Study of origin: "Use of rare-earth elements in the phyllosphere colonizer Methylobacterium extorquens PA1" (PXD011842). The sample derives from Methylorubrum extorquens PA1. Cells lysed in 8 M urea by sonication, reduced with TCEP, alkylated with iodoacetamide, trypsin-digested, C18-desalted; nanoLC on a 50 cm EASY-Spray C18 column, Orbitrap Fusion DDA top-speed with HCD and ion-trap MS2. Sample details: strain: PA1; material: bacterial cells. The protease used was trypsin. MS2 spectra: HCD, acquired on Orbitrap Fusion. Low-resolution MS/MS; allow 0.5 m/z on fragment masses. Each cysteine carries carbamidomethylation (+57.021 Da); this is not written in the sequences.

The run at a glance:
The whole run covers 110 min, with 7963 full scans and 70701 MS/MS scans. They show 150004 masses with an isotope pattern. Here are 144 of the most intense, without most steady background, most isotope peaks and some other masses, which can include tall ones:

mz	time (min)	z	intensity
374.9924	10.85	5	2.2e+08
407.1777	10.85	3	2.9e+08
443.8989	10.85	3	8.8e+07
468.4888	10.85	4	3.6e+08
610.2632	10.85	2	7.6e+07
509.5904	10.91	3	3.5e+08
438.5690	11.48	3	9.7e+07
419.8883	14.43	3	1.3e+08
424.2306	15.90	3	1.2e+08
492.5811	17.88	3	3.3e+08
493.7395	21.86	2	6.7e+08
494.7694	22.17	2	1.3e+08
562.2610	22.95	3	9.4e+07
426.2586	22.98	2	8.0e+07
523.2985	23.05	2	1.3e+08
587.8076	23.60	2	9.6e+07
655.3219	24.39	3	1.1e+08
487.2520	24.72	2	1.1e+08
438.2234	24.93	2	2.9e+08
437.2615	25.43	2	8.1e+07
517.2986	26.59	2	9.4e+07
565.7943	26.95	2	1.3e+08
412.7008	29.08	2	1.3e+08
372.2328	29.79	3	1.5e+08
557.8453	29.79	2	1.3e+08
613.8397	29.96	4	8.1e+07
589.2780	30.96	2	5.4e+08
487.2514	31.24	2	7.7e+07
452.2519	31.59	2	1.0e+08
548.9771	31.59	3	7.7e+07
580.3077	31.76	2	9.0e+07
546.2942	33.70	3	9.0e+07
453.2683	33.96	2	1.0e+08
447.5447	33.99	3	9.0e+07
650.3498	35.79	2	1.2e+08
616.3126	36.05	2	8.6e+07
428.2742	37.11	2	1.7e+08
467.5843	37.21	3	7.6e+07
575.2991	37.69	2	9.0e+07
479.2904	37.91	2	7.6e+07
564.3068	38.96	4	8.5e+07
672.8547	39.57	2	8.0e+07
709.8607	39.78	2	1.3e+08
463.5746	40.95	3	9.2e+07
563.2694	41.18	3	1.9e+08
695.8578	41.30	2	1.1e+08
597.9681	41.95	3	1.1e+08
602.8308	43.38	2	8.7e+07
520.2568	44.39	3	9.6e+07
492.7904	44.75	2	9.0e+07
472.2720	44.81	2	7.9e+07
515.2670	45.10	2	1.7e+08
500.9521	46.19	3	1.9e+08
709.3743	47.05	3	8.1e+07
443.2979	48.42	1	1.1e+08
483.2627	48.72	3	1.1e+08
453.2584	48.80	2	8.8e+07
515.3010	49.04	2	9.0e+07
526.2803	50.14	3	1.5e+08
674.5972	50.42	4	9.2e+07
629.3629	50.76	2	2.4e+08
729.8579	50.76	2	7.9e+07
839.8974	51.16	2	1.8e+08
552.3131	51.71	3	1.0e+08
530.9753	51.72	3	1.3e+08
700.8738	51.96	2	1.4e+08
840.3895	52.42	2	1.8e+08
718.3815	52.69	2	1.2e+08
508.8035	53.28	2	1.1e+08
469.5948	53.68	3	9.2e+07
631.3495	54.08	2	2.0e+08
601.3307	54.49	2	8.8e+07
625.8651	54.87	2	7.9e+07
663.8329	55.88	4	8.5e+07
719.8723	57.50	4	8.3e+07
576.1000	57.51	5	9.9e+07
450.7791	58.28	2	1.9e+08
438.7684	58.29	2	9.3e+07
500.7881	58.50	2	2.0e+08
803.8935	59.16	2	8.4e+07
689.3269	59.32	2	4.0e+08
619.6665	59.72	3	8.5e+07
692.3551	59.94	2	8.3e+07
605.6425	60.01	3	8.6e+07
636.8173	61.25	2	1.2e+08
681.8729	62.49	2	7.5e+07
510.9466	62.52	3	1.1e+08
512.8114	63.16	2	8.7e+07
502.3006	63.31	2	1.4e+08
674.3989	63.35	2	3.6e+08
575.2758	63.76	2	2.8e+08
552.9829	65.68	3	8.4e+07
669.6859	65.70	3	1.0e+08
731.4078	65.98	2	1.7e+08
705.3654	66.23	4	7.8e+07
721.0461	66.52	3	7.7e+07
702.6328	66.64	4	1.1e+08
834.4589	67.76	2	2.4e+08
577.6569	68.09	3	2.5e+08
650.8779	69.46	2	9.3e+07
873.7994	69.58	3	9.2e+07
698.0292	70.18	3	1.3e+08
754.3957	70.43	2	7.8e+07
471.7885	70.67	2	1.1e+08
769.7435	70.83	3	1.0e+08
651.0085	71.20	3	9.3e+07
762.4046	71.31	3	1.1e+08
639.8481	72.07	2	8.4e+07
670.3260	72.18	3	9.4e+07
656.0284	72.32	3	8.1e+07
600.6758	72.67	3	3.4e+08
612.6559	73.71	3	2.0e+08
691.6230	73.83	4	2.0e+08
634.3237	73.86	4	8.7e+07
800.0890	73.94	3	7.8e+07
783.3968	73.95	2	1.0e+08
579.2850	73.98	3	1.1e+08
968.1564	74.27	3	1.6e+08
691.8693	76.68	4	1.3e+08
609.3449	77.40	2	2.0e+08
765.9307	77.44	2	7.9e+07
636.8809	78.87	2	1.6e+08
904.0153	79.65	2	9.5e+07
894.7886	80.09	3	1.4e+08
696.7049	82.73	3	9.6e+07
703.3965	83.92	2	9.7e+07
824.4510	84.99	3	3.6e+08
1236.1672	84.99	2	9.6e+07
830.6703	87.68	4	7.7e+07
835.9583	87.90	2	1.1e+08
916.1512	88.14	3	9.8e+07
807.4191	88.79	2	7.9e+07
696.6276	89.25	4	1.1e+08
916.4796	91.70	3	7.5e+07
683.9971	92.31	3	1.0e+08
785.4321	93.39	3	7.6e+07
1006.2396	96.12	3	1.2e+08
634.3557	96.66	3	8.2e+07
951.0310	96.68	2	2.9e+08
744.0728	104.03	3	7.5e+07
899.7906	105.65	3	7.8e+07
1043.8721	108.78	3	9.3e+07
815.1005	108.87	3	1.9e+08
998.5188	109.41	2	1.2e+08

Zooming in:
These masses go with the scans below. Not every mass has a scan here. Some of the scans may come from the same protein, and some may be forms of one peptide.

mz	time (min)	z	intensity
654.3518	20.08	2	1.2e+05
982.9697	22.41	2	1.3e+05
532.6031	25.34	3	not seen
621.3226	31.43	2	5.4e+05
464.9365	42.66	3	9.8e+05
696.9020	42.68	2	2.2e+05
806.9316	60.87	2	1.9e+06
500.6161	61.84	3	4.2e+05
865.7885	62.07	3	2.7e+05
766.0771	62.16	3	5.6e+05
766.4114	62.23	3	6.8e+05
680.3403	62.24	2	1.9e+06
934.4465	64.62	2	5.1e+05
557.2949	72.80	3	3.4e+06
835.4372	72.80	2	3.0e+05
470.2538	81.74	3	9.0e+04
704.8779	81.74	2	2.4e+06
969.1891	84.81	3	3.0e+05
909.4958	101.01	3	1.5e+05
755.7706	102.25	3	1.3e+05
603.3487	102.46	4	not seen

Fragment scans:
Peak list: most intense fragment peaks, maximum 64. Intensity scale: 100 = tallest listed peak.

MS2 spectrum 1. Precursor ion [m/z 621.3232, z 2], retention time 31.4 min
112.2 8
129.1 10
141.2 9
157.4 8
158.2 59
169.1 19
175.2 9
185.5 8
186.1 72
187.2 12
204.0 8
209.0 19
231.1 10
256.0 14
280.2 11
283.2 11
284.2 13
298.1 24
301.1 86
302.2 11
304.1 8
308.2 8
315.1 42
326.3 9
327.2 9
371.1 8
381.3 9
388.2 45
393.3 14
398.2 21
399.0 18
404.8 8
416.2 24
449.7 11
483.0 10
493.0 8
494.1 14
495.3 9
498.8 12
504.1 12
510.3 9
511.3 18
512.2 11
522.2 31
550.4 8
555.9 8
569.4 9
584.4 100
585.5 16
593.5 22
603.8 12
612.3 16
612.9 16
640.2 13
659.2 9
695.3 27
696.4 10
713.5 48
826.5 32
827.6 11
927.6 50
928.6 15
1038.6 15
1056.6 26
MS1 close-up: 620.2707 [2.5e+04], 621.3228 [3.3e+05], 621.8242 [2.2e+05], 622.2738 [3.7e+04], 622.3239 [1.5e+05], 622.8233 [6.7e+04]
What each peak is:
y_1-H2O 129.1
a_2 158.2
b_2-NH3 169.1
b_2 186.1
y_3-H2O 283.2
y_3-NH3 284.2
b_3-NH3 298.1
y_3 301.1
b_3 315.1
y_4-NH3 371.1
y_4 388.2
b_4-H2O 398.2
b_4 416.2
b_5-H2O 511.3
y_6 584.4
y_6 isotope 585.5
precursor-H2O++ 612.3
y_7 713.5
y_8 826.5
y_8 isotope 827.6
y_9 927.6
y_9 isotope 928.6
b_10 1038.6
y_10 1056.6
Candidate sequences:
- NAETIEPVSPGK - secure

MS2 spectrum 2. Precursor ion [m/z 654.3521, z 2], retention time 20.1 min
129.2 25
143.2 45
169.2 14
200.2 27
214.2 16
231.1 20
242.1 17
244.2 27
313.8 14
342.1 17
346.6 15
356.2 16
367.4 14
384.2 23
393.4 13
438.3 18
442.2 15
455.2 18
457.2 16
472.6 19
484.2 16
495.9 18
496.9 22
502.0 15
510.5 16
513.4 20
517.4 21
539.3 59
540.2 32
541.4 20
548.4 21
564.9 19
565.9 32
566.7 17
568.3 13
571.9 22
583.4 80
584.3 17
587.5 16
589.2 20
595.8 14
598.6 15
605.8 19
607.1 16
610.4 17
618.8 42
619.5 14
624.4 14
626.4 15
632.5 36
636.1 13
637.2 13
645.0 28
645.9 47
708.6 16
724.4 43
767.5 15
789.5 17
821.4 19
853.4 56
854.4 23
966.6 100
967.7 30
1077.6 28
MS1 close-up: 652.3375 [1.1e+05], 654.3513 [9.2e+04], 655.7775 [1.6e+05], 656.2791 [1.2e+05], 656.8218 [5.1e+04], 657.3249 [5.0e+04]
What each peak is:
y_1-H2O 129.2
b_2 143.2
b_3 214.2
y_2-NH3 231.1
b_4 342.1
b_5-NH3 438.3
b_5 455.2
y_11++ 583.4
y_12++ 618.8
b_7-NH3 624.4
y_7 724.4
y_8 853.4
y_8 isotope 854.4
y_9 966.6
y_9 isotope 967.7
y_10-NH3 1077.6
Candidate sequences:
- AAAQLEGSKGFTK - secure

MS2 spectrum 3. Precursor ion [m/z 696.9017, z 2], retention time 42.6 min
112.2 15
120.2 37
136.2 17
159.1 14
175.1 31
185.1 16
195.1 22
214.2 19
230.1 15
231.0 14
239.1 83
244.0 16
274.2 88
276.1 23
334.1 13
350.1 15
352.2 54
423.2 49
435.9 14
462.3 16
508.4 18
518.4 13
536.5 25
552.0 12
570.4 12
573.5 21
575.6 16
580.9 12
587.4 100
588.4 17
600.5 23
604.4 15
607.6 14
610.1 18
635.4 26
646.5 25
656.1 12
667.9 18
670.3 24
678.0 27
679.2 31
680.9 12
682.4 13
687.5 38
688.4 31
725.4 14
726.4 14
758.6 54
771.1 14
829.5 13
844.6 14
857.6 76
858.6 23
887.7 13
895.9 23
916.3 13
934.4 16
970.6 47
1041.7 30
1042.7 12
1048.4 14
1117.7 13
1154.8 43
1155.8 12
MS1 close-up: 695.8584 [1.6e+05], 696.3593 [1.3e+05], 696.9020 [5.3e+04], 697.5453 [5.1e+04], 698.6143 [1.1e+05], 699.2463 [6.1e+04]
What each peak is:
y_1 175.1
b_2 239.1
b_3-H2O 334.1
b_3 352.2
b_4 423.2
a_5 508.4
b_5-H2O 518.4
b_5 536.5
y_6 600.5
a_6 607.6
b_6 635.4
y_13++ 646.5
y_7-NH3 670.3
y_7 687.5
y_8 758.6
y_9 857.6
y_9 isotope 858.6
y_10 970.6
y_11 1041.7
y_11 isotope 1042.7
y_12 1154.8
y_12 isotope 1155.8
Candidate sequences:
- THLAIVASGAPLSR - secure

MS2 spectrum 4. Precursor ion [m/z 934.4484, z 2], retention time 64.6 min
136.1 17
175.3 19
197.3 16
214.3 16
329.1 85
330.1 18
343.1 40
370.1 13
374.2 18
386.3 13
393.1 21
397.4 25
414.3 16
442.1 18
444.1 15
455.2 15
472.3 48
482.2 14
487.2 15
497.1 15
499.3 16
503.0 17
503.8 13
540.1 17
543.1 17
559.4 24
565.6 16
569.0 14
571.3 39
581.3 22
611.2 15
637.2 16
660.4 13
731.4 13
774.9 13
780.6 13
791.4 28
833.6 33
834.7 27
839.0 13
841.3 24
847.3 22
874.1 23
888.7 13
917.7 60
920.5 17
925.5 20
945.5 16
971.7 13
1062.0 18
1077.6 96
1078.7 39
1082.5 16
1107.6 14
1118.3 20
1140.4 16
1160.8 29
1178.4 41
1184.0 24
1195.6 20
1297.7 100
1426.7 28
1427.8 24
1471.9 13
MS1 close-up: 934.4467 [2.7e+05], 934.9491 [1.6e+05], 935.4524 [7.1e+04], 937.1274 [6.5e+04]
What each peak is:
immonium Y 136.1
y_1 175.3
b_2-NH3 197.3
b_2 214.3
b_3 329.1
a_4 414.3
y_4 472.3
y_5 559.4
b_5 571.3
y_7 731.4
b_7 791.4
y_9 917.7
precursor-H2O++ 925.5
y_10 1077.6
y_10 isotope 1078.7
y_12 1297.7
y_13 1426.7
y_13 isotope 1427.8
Candidate sequences:
- VNDLEGYCGETASALIR - secure

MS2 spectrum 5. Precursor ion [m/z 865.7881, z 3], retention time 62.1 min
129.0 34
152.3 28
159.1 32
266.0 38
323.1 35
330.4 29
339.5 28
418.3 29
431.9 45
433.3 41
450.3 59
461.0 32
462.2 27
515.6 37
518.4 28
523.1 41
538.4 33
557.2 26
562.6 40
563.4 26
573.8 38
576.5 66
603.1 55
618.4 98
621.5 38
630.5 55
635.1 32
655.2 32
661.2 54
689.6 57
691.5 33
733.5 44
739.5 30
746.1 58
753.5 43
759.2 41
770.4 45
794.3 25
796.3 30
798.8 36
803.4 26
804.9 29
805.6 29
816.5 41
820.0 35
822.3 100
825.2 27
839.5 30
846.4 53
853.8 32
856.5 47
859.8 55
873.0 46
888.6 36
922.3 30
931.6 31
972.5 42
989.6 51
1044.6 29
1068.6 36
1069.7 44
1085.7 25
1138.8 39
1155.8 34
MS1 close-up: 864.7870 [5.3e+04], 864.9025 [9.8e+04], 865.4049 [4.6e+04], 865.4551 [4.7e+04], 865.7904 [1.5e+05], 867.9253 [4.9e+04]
What each peak is: no ion series assigned
Candidate sequences: no reliable match

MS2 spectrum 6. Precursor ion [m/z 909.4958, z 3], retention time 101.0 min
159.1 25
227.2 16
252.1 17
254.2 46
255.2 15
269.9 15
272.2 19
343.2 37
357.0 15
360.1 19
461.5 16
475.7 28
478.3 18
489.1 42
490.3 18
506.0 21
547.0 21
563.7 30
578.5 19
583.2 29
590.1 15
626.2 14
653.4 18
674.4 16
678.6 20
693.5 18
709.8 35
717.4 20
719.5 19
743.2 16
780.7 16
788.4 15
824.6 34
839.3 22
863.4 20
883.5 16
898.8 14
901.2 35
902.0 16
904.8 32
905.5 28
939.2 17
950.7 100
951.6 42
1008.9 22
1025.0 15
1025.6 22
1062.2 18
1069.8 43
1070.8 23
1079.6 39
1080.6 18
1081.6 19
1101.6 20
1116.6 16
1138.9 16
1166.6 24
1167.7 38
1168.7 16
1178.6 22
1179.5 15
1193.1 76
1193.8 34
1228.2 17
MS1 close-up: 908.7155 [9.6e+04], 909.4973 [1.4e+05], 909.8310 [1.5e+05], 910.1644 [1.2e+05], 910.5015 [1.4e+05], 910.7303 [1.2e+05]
What each peak is:
b_2 159.1
b_3 272.2
b_4 343.2
y_4 506.0
b_17++ 824.6
y_8 950.7
y_8 isotope 951.6
a_11 1025.6
y_9 1079.6
y_9 isotope 1080.6
b_12 1166.6
y_10 1178.6
y_10 isotope 1179.5
y_22++ 1193.1
y_23++ 1228.2
Candidate sequences:
- GTIAPAARPAFLPTALVEPYLAAMER - probable

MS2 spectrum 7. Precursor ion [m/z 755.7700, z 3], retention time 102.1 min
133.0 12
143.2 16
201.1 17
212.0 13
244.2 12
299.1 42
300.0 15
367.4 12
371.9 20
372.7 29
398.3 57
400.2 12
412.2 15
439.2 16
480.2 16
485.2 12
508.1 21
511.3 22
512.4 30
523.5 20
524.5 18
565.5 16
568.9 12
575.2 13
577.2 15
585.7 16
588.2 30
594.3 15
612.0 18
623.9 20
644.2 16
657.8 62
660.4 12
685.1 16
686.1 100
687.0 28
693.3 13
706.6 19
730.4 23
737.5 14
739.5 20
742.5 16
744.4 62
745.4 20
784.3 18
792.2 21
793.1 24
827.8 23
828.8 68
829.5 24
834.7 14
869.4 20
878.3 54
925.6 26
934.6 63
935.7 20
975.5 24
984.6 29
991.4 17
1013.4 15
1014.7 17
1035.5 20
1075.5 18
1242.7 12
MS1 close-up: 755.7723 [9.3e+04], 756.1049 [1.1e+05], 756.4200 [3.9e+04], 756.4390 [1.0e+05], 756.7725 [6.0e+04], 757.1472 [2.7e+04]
What each peak is:
a_2 143.2
b_3 299.1
b_4 398.3
b_5 511.3
b_11++ 512.4
y_10++ 565.5
b_12++ 568.9
y_5 588.2
y_12++ 657.8
y_13++ 686.1
y_14++ 742.5
y_15++ 793.1
y_16++ 828.8
y_7 829.5
y_17++ 878.3
y_18++ 934.6
y_9 1014.7
y_11 1242.7
Candidate sequences:
- GIQVLVATLGALDGQIKDLQGR - secure

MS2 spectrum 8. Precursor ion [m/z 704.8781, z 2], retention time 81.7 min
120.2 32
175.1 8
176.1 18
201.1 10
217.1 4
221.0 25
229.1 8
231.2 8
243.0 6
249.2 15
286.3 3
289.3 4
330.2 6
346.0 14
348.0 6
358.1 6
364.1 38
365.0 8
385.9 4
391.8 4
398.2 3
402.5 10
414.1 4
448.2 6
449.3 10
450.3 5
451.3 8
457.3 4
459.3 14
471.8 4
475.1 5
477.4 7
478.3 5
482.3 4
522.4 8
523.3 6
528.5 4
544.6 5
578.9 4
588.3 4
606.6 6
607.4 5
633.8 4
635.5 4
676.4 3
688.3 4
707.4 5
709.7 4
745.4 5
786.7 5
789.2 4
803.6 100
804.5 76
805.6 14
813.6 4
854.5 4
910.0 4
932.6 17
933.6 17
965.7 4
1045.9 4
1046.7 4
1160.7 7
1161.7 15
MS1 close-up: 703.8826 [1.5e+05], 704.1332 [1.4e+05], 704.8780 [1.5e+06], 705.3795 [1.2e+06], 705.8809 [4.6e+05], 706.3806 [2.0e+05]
What each peak is:
y_1 175.1
b_2-H2O 231.2
b_2 249.2
b_3 364.1
b_3 isotope 365.0
y_7++ 402.5
a_4 449.3
y_3 451.3
b_4-H2O 459.3
y_4 522.4
b_5-H2O 588.3
y_5 635.5
y_7 803.6
y_8 932.6
y_10 1160.7
Candidate sequences:
- FTDLEPALAYLR - secure

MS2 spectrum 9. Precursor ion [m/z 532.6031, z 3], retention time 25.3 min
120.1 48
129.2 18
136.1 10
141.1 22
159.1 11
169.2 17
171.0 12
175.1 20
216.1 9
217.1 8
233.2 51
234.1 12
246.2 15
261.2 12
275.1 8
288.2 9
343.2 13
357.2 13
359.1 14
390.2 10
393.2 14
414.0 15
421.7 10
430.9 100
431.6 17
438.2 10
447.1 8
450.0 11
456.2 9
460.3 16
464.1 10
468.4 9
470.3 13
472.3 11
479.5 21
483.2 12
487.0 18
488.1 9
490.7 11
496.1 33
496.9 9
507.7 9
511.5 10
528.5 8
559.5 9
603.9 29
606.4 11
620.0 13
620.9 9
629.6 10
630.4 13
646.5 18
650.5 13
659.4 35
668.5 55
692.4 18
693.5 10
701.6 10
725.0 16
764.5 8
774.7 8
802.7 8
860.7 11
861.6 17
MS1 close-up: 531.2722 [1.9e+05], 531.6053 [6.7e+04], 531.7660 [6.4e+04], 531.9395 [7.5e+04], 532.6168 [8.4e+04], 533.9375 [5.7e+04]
What each peak is:
immonium F 120.1
a_2 233.2
b_2 261.2
y_2 275.1
b_3 390.2
y_4 460.3
y_9++ 496.1
y_5 559.5
y_11++ 603.9
b_5 606.4
y_6 646.5
y_12-H2O++ 659.4
y_12++ 668.5
y_13++ 725.0
y_8 861.6
Candidate sequences:
- FLETDESQSVGQKK - secure

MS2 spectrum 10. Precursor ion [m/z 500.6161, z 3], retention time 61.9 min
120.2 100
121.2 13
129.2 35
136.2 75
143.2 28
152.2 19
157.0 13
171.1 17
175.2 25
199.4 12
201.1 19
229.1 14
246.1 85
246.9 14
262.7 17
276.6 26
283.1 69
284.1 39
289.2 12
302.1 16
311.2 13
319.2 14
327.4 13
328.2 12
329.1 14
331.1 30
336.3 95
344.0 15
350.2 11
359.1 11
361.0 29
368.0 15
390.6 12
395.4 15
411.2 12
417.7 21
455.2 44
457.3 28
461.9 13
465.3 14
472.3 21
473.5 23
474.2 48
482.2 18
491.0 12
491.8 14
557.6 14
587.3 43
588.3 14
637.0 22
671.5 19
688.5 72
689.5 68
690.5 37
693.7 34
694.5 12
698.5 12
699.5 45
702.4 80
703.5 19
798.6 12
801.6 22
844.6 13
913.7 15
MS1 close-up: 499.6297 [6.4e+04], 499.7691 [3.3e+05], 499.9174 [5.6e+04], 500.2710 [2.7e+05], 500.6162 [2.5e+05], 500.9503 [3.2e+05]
What each peak is:
immonium F 120.2
a_2 143.2
b_2 171.1
y_1 175.2
y_2-NH3 229.1
y_2 246.1
b_6++ 350.2
y_3 361.0
b_4 455.2
b_8++ 457.3
y_4 474.2
y_5 587.3
y_5 isotope 588.3
y_12++ 693.7
b_6 699.5
y_6 702.4
y_6 isotope 703.5
b_7 798.6
Candidate sequences:
- LGRQPFVDLIDAR - secure

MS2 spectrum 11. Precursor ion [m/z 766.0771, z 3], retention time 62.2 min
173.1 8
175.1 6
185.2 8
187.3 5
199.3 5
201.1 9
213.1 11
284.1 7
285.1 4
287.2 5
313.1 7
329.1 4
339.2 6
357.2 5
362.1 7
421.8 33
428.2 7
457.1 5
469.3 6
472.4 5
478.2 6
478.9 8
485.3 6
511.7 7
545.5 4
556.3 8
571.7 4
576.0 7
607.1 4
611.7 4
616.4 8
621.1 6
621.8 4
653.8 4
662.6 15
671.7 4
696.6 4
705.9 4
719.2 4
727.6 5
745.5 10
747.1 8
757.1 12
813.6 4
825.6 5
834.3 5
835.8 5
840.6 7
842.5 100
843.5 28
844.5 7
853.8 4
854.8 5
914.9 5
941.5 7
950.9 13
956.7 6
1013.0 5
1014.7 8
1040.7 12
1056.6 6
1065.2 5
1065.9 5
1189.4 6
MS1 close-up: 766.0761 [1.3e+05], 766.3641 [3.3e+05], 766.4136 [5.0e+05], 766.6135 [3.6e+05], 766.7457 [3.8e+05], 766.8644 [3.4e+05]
What each peak is:
y_3++ 173.1
y_1 175.1
b_4 357.2
y_8++ 421.8
b_5 428.2
y_6 616.4
b_15-H2O++ 662.6
y_7 745.5
b_10 840.6
y_8 842.5
y_8 isotope 843.5
b_12 1040.7
y_10 1056.6
Candidate sequences:
- ADGLAAGKGVTVAETLPEAEAAVR - secure

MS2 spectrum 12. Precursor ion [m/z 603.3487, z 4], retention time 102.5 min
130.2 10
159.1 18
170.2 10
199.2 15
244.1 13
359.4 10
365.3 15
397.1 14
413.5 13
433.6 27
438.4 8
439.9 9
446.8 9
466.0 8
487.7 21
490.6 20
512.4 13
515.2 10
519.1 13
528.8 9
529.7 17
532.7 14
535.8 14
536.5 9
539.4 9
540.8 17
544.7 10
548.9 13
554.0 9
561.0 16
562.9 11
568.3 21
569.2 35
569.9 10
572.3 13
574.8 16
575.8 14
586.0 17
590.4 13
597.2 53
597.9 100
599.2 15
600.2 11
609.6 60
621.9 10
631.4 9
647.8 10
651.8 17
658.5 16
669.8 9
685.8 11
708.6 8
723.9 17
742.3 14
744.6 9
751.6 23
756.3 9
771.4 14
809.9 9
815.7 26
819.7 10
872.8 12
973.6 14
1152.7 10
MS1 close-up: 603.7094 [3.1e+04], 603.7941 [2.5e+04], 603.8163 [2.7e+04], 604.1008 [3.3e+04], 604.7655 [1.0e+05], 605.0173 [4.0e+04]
What each peak is:
immonium W 159.1
b_2 244.1
y_4-NH3 512.4
y_17+++ 609.6
y_5 658.5
b_13++ 669.8
y_14++ 751.6
y_6 771.4
y_15++ 815.7
y_7 872.8
y_8 973.6
Candidate sequences:
- WGIIDPVKSAEAAVTTIELLRK - secure

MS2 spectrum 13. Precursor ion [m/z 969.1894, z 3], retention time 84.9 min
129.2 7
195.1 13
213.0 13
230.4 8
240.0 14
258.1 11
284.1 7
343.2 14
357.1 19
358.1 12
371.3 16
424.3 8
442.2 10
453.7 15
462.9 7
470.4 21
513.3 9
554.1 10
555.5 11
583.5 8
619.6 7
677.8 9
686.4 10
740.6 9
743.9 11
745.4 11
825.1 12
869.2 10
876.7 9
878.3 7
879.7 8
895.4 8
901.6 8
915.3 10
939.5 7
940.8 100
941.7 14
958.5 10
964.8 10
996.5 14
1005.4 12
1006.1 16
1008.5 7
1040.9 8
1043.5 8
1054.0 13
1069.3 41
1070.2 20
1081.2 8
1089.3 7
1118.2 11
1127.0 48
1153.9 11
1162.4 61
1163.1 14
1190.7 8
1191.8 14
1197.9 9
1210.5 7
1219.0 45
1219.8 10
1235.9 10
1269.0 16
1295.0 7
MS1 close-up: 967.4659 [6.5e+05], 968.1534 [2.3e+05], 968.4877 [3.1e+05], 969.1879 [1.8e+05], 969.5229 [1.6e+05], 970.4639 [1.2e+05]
What each peak is:
b_3 258.1
a_4 343.2
b_4 371.3
b_5 470.4
b_6 583.5
b_10-H2O 879.7
y_21++ 940.8
y_22++ 1005.4
b_11-H2O 1008.5
y_23++ 1040.9
y_24++ 1069.3
b_25++ 1089.3
y_25++ 1127.0
y_26++ 1162.4
y_12 1190.7
y_27++ 1219.0
Candidate sequences:
- LSGLVLADGAEPGGAAAAGHAGVAYGITGLLR - probable

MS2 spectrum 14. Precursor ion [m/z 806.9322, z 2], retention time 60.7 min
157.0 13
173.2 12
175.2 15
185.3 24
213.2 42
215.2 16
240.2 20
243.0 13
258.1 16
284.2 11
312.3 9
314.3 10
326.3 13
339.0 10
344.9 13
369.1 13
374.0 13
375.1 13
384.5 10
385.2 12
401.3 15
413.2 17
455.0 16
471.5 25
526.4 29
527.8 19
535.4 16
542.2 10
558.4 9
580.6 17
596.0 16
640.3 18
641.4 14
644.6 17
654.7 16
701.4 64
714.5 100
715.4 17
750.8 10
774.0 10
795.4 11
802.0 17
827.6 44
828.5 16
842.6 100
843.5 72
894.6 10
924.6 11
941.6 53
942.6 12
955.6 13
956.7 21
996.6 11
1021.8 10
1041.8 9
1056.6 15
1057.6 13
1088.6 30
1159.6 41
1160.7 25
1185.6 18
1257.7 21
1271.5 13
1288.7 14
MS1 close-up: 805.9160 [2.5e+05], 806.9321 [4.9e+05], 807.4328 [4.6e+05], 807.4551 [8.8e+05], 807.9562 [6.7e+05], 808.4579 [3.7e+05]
Compared with scan 11, this peptide measures about 683.36 Da lighter. The peaks in common include scan 11's y_1, y_8 and y_10. Shifted by that mass: that scan's b_10 to 157.0 (b_2 here).
What each peak is:
b_2 157.0
y_1 175.2
b_3-H2O 240.2
b_3 258.1
b_7-H2O 640.3
y_8 842.6
y_9 955.6
y_10 1056.6
y_10 isotope 1057.6
y_11 1185.6
Candidate sequences:
- GVTVAETLPEAEAAVR - secure

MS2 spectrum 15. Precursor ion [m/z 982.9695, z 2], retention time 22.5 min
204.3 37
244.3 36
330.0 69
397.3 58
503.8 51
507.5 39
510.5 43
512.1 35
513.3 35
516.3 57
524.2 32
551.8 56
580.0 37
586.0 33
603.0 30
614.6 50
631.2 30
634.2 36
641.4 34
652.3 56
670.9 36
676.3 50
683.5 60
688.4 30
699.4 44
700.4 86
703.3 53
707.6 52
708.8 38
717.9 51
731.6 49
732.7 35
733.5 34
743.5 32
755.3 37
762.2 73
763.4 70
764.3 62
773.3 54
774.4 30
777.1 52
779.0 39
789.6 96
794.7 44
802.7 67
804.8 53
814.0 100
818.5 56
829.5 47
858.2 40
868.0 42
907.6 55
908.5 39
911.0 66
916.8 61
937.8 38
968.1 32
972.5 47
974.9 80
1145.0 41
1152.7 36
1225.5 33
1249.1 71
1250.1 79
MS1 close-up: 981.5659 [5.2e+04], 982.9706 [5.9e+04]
What each peak is: no ion series assigned
Candidate sequences: unidentified

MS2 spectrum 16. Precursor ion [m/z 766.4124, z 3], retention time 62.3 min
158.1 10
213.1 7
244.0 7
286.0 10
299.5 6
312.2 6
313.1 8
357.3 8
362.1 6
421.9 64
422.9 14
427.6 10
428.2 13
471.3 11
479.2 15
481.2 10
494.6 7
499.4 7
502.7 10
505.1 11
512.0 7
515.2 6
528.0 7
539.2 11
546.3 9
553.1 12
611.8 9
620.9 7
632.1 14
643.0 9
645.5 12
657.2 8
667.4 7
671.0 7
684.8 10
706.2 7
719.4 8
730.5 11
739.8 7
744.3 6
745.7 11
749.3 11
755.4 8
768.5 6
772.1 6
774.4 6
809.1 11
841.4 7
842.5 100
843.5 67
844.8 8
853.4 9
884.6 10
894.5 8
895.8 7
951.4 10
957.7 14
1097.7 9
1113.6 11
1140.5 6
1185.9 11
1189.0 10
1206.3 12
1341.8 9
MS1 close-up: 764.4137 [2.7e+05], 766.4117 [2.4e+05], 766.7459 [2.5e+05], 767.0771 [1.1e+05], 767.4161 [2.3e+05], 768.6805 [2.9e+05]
What each peak is:
b_3 244.0
b_4 357.3
y_8++ 421.9
b_5 428.2
b_11++ or a_6 471.3
b_6-H2O 481.2
b_6 499.4
b_12-H2O++ 512.0
b_14++ 620.9
b_8-NH3 667.4
y_7 745.7
b_18++ 841.4
y_8 842.5
y_8 isotope 843.5
y_23++ 1113.6
y_11 1185.9
b_15 1341.8
Candidate sequences:
- ADGLAAGKGVTVAETLPEAEAAVR via the M+1 peak - secure

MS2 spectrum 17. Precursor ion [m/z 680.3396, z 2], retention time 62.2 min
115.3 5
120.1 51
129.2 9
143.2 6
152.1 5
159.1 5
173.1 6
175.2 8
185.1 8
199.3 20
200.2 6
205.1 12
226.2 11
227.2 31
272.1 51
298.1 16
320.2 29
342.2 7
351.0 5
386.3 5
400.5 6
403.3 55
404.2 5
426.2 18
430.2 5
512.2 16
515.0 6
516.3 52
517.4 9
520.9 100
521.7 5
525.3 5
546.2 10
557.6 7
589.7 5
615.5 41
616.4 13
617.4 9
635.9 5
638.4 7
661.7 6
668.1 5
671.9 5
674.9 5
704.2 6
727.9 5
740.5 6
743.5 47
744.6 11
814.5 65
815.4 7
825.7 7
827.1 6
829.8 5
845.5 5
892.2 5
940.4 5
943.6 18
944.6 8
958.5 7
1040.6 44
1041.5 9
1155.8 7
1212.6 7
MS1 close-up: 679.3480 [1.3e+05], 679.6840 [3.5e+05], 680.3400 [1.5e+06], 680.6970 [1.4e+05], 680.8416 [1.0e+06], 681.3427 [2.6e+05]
What each peak is:
y_1 175.2
b_2 205.1
y_2 272.1
b_3 320.2
y_3-NH3 386.3
y_3 403.3
y_3 isotope 404.2
y_4 516.3
y_4 isotope 517.4
y_9++ 520.9
b_5 546.2
y_5 615.5
y_5 isotope 616.4
y_6 743.5
y_6 isotope 744.6
y_7 814.5
y_7 isotope 815.4
y_8 943.6
y_8 isotope 944.6
y_9 1040.6
y_9 isotope 1041.5
y_10 1155.8
y_11 1212.6
Candidate sequences:
- FGDPEAQVLMPR - secure

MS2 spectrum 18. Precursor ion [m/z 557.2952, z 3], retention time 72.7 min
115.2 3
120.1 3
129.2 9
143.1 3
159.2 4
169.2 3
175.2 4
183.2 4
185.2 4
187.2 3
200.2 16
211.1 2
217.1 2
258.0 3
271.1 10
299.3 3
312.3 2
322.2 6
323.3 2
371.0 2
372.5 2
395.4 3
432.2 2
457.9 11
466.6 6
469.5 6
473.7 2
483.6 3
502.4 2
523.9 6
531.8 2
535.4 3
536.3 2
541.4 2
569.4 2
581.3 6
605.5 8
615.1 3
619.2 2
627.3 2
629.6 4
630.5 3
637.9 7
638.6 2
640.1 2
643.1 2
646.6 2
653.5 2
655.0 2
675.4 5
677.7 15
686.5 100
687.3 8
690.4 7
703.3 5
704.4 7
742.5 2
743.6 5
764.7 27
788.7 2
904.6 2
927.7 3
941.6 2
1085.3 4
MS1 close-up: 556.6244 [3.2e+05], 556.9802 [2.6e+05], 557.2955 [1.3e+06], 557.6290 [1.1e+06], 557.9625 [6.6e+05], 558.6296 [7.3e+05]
What each peak is:
b_2 143.1
y_1 175.2
b_3 200.2
a_4 271.1
b_4 299.3
y_9++ 523.9
y_10++ 581.3
y_11++ 637.9
y_12-H2O++ or y_12-NH3++ 677.7
y_12++ 686.5
y_14++ 764.7
Candidate sequences:
- AAGVPLDDVMAELGRR - secure

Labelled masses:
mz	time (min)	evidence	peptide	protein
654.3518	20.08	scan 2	AAAQLEGSKGFTK	purD
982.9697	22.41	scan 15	unassigned	-
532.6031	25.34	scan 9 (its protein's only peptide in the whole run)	FLETDESQSVGQKK	DUF3140 domain-containing protein (A0AAX3WL07) (rests on one peptide)
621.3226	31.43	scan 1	NAETIEPVSPGK	Capsule biosynthesis protein (A0AAX3WCM9)
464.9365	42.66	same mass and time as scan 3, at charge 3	THLAIVASGAPLSR	trpD
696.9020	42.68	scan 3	THLAIVASGAPLSR	trpD
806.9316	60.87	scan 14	GVTVAETLPEAEAAVR	purD
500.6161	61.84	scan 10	LGRQPFVDLIDAR	Phytoene/squalene synthase family protein (A0A1S1P769)
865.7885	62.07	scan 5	unassigned	-
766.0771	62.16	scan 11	ADGLAAGKGVTVAETLPEAEAAVR	purD
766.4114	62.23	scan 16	ADGLAAGKGVTVAETLPEAEAAVR via the M+1 peak	purD
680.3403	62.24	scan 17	FGDPEAQVLMPR	purD
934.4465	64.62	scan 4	VNDLEGYCGETASALIR	Phytoene/squalene synthase family protein (A0A1S1P769)
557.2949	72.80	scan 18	AAGVPLDDVMAELGRR	hisE
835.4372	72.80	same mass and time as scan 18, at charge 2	AAGVPLDDVMAELGRR	hisE
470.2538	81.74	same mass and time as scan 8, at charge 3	FTDLEPALAYLR	purD
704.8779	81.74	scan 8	FTDLEPALAYLR	purD
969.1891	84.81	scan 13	LSGLVLADGAEPGGAAAAGHAGVAYGITGLLR	Phytoene/squalene synthase family protein (A0A1S1P769)
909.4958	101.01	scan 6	GTIAPAARPAFLPTALVEPYLAAMER	Phytoene/squalene synthase family protein (A0A1S1P769)
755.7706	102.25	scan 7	GIQVLVATLGALDGQIKDLQGR	Capsule biosynthesis protein (A0AAX3WCM9)
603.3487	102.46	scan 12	WGIIDPVKSAEAAVTTIELLRK	Capsule biosynthesis protein (A0AAX3WCM9)

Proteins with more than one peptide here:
- Scans 1, 7 and 12: 3 peptides of Capsule biosynthesis protein (KEC54_22945, A0AAX3WCM9, Methylorubrum extorquens). These scans cover residues 36-47, 280-301 and 324-345 of its 448 residues.
- Scans 2, 8, 11, 14, 16 and 17: 5 peptides of Phosphoribosylamine--glycine ligase (purD, A0AAX3WDQ7, Methylorubrum extorquens). These scans cover residues 100-112, 128-139, 149-172 and 289-300 of its 435 residues.
- Scans 4, 6, 10 and 13: 4 peptides of Phytoene/squalene synthase family protein (BK022_05410, A0A1S1P769, Methylorubrum extorquens). These scans cover residues 112-124, 136-184 and 244-269 of its 298 residues.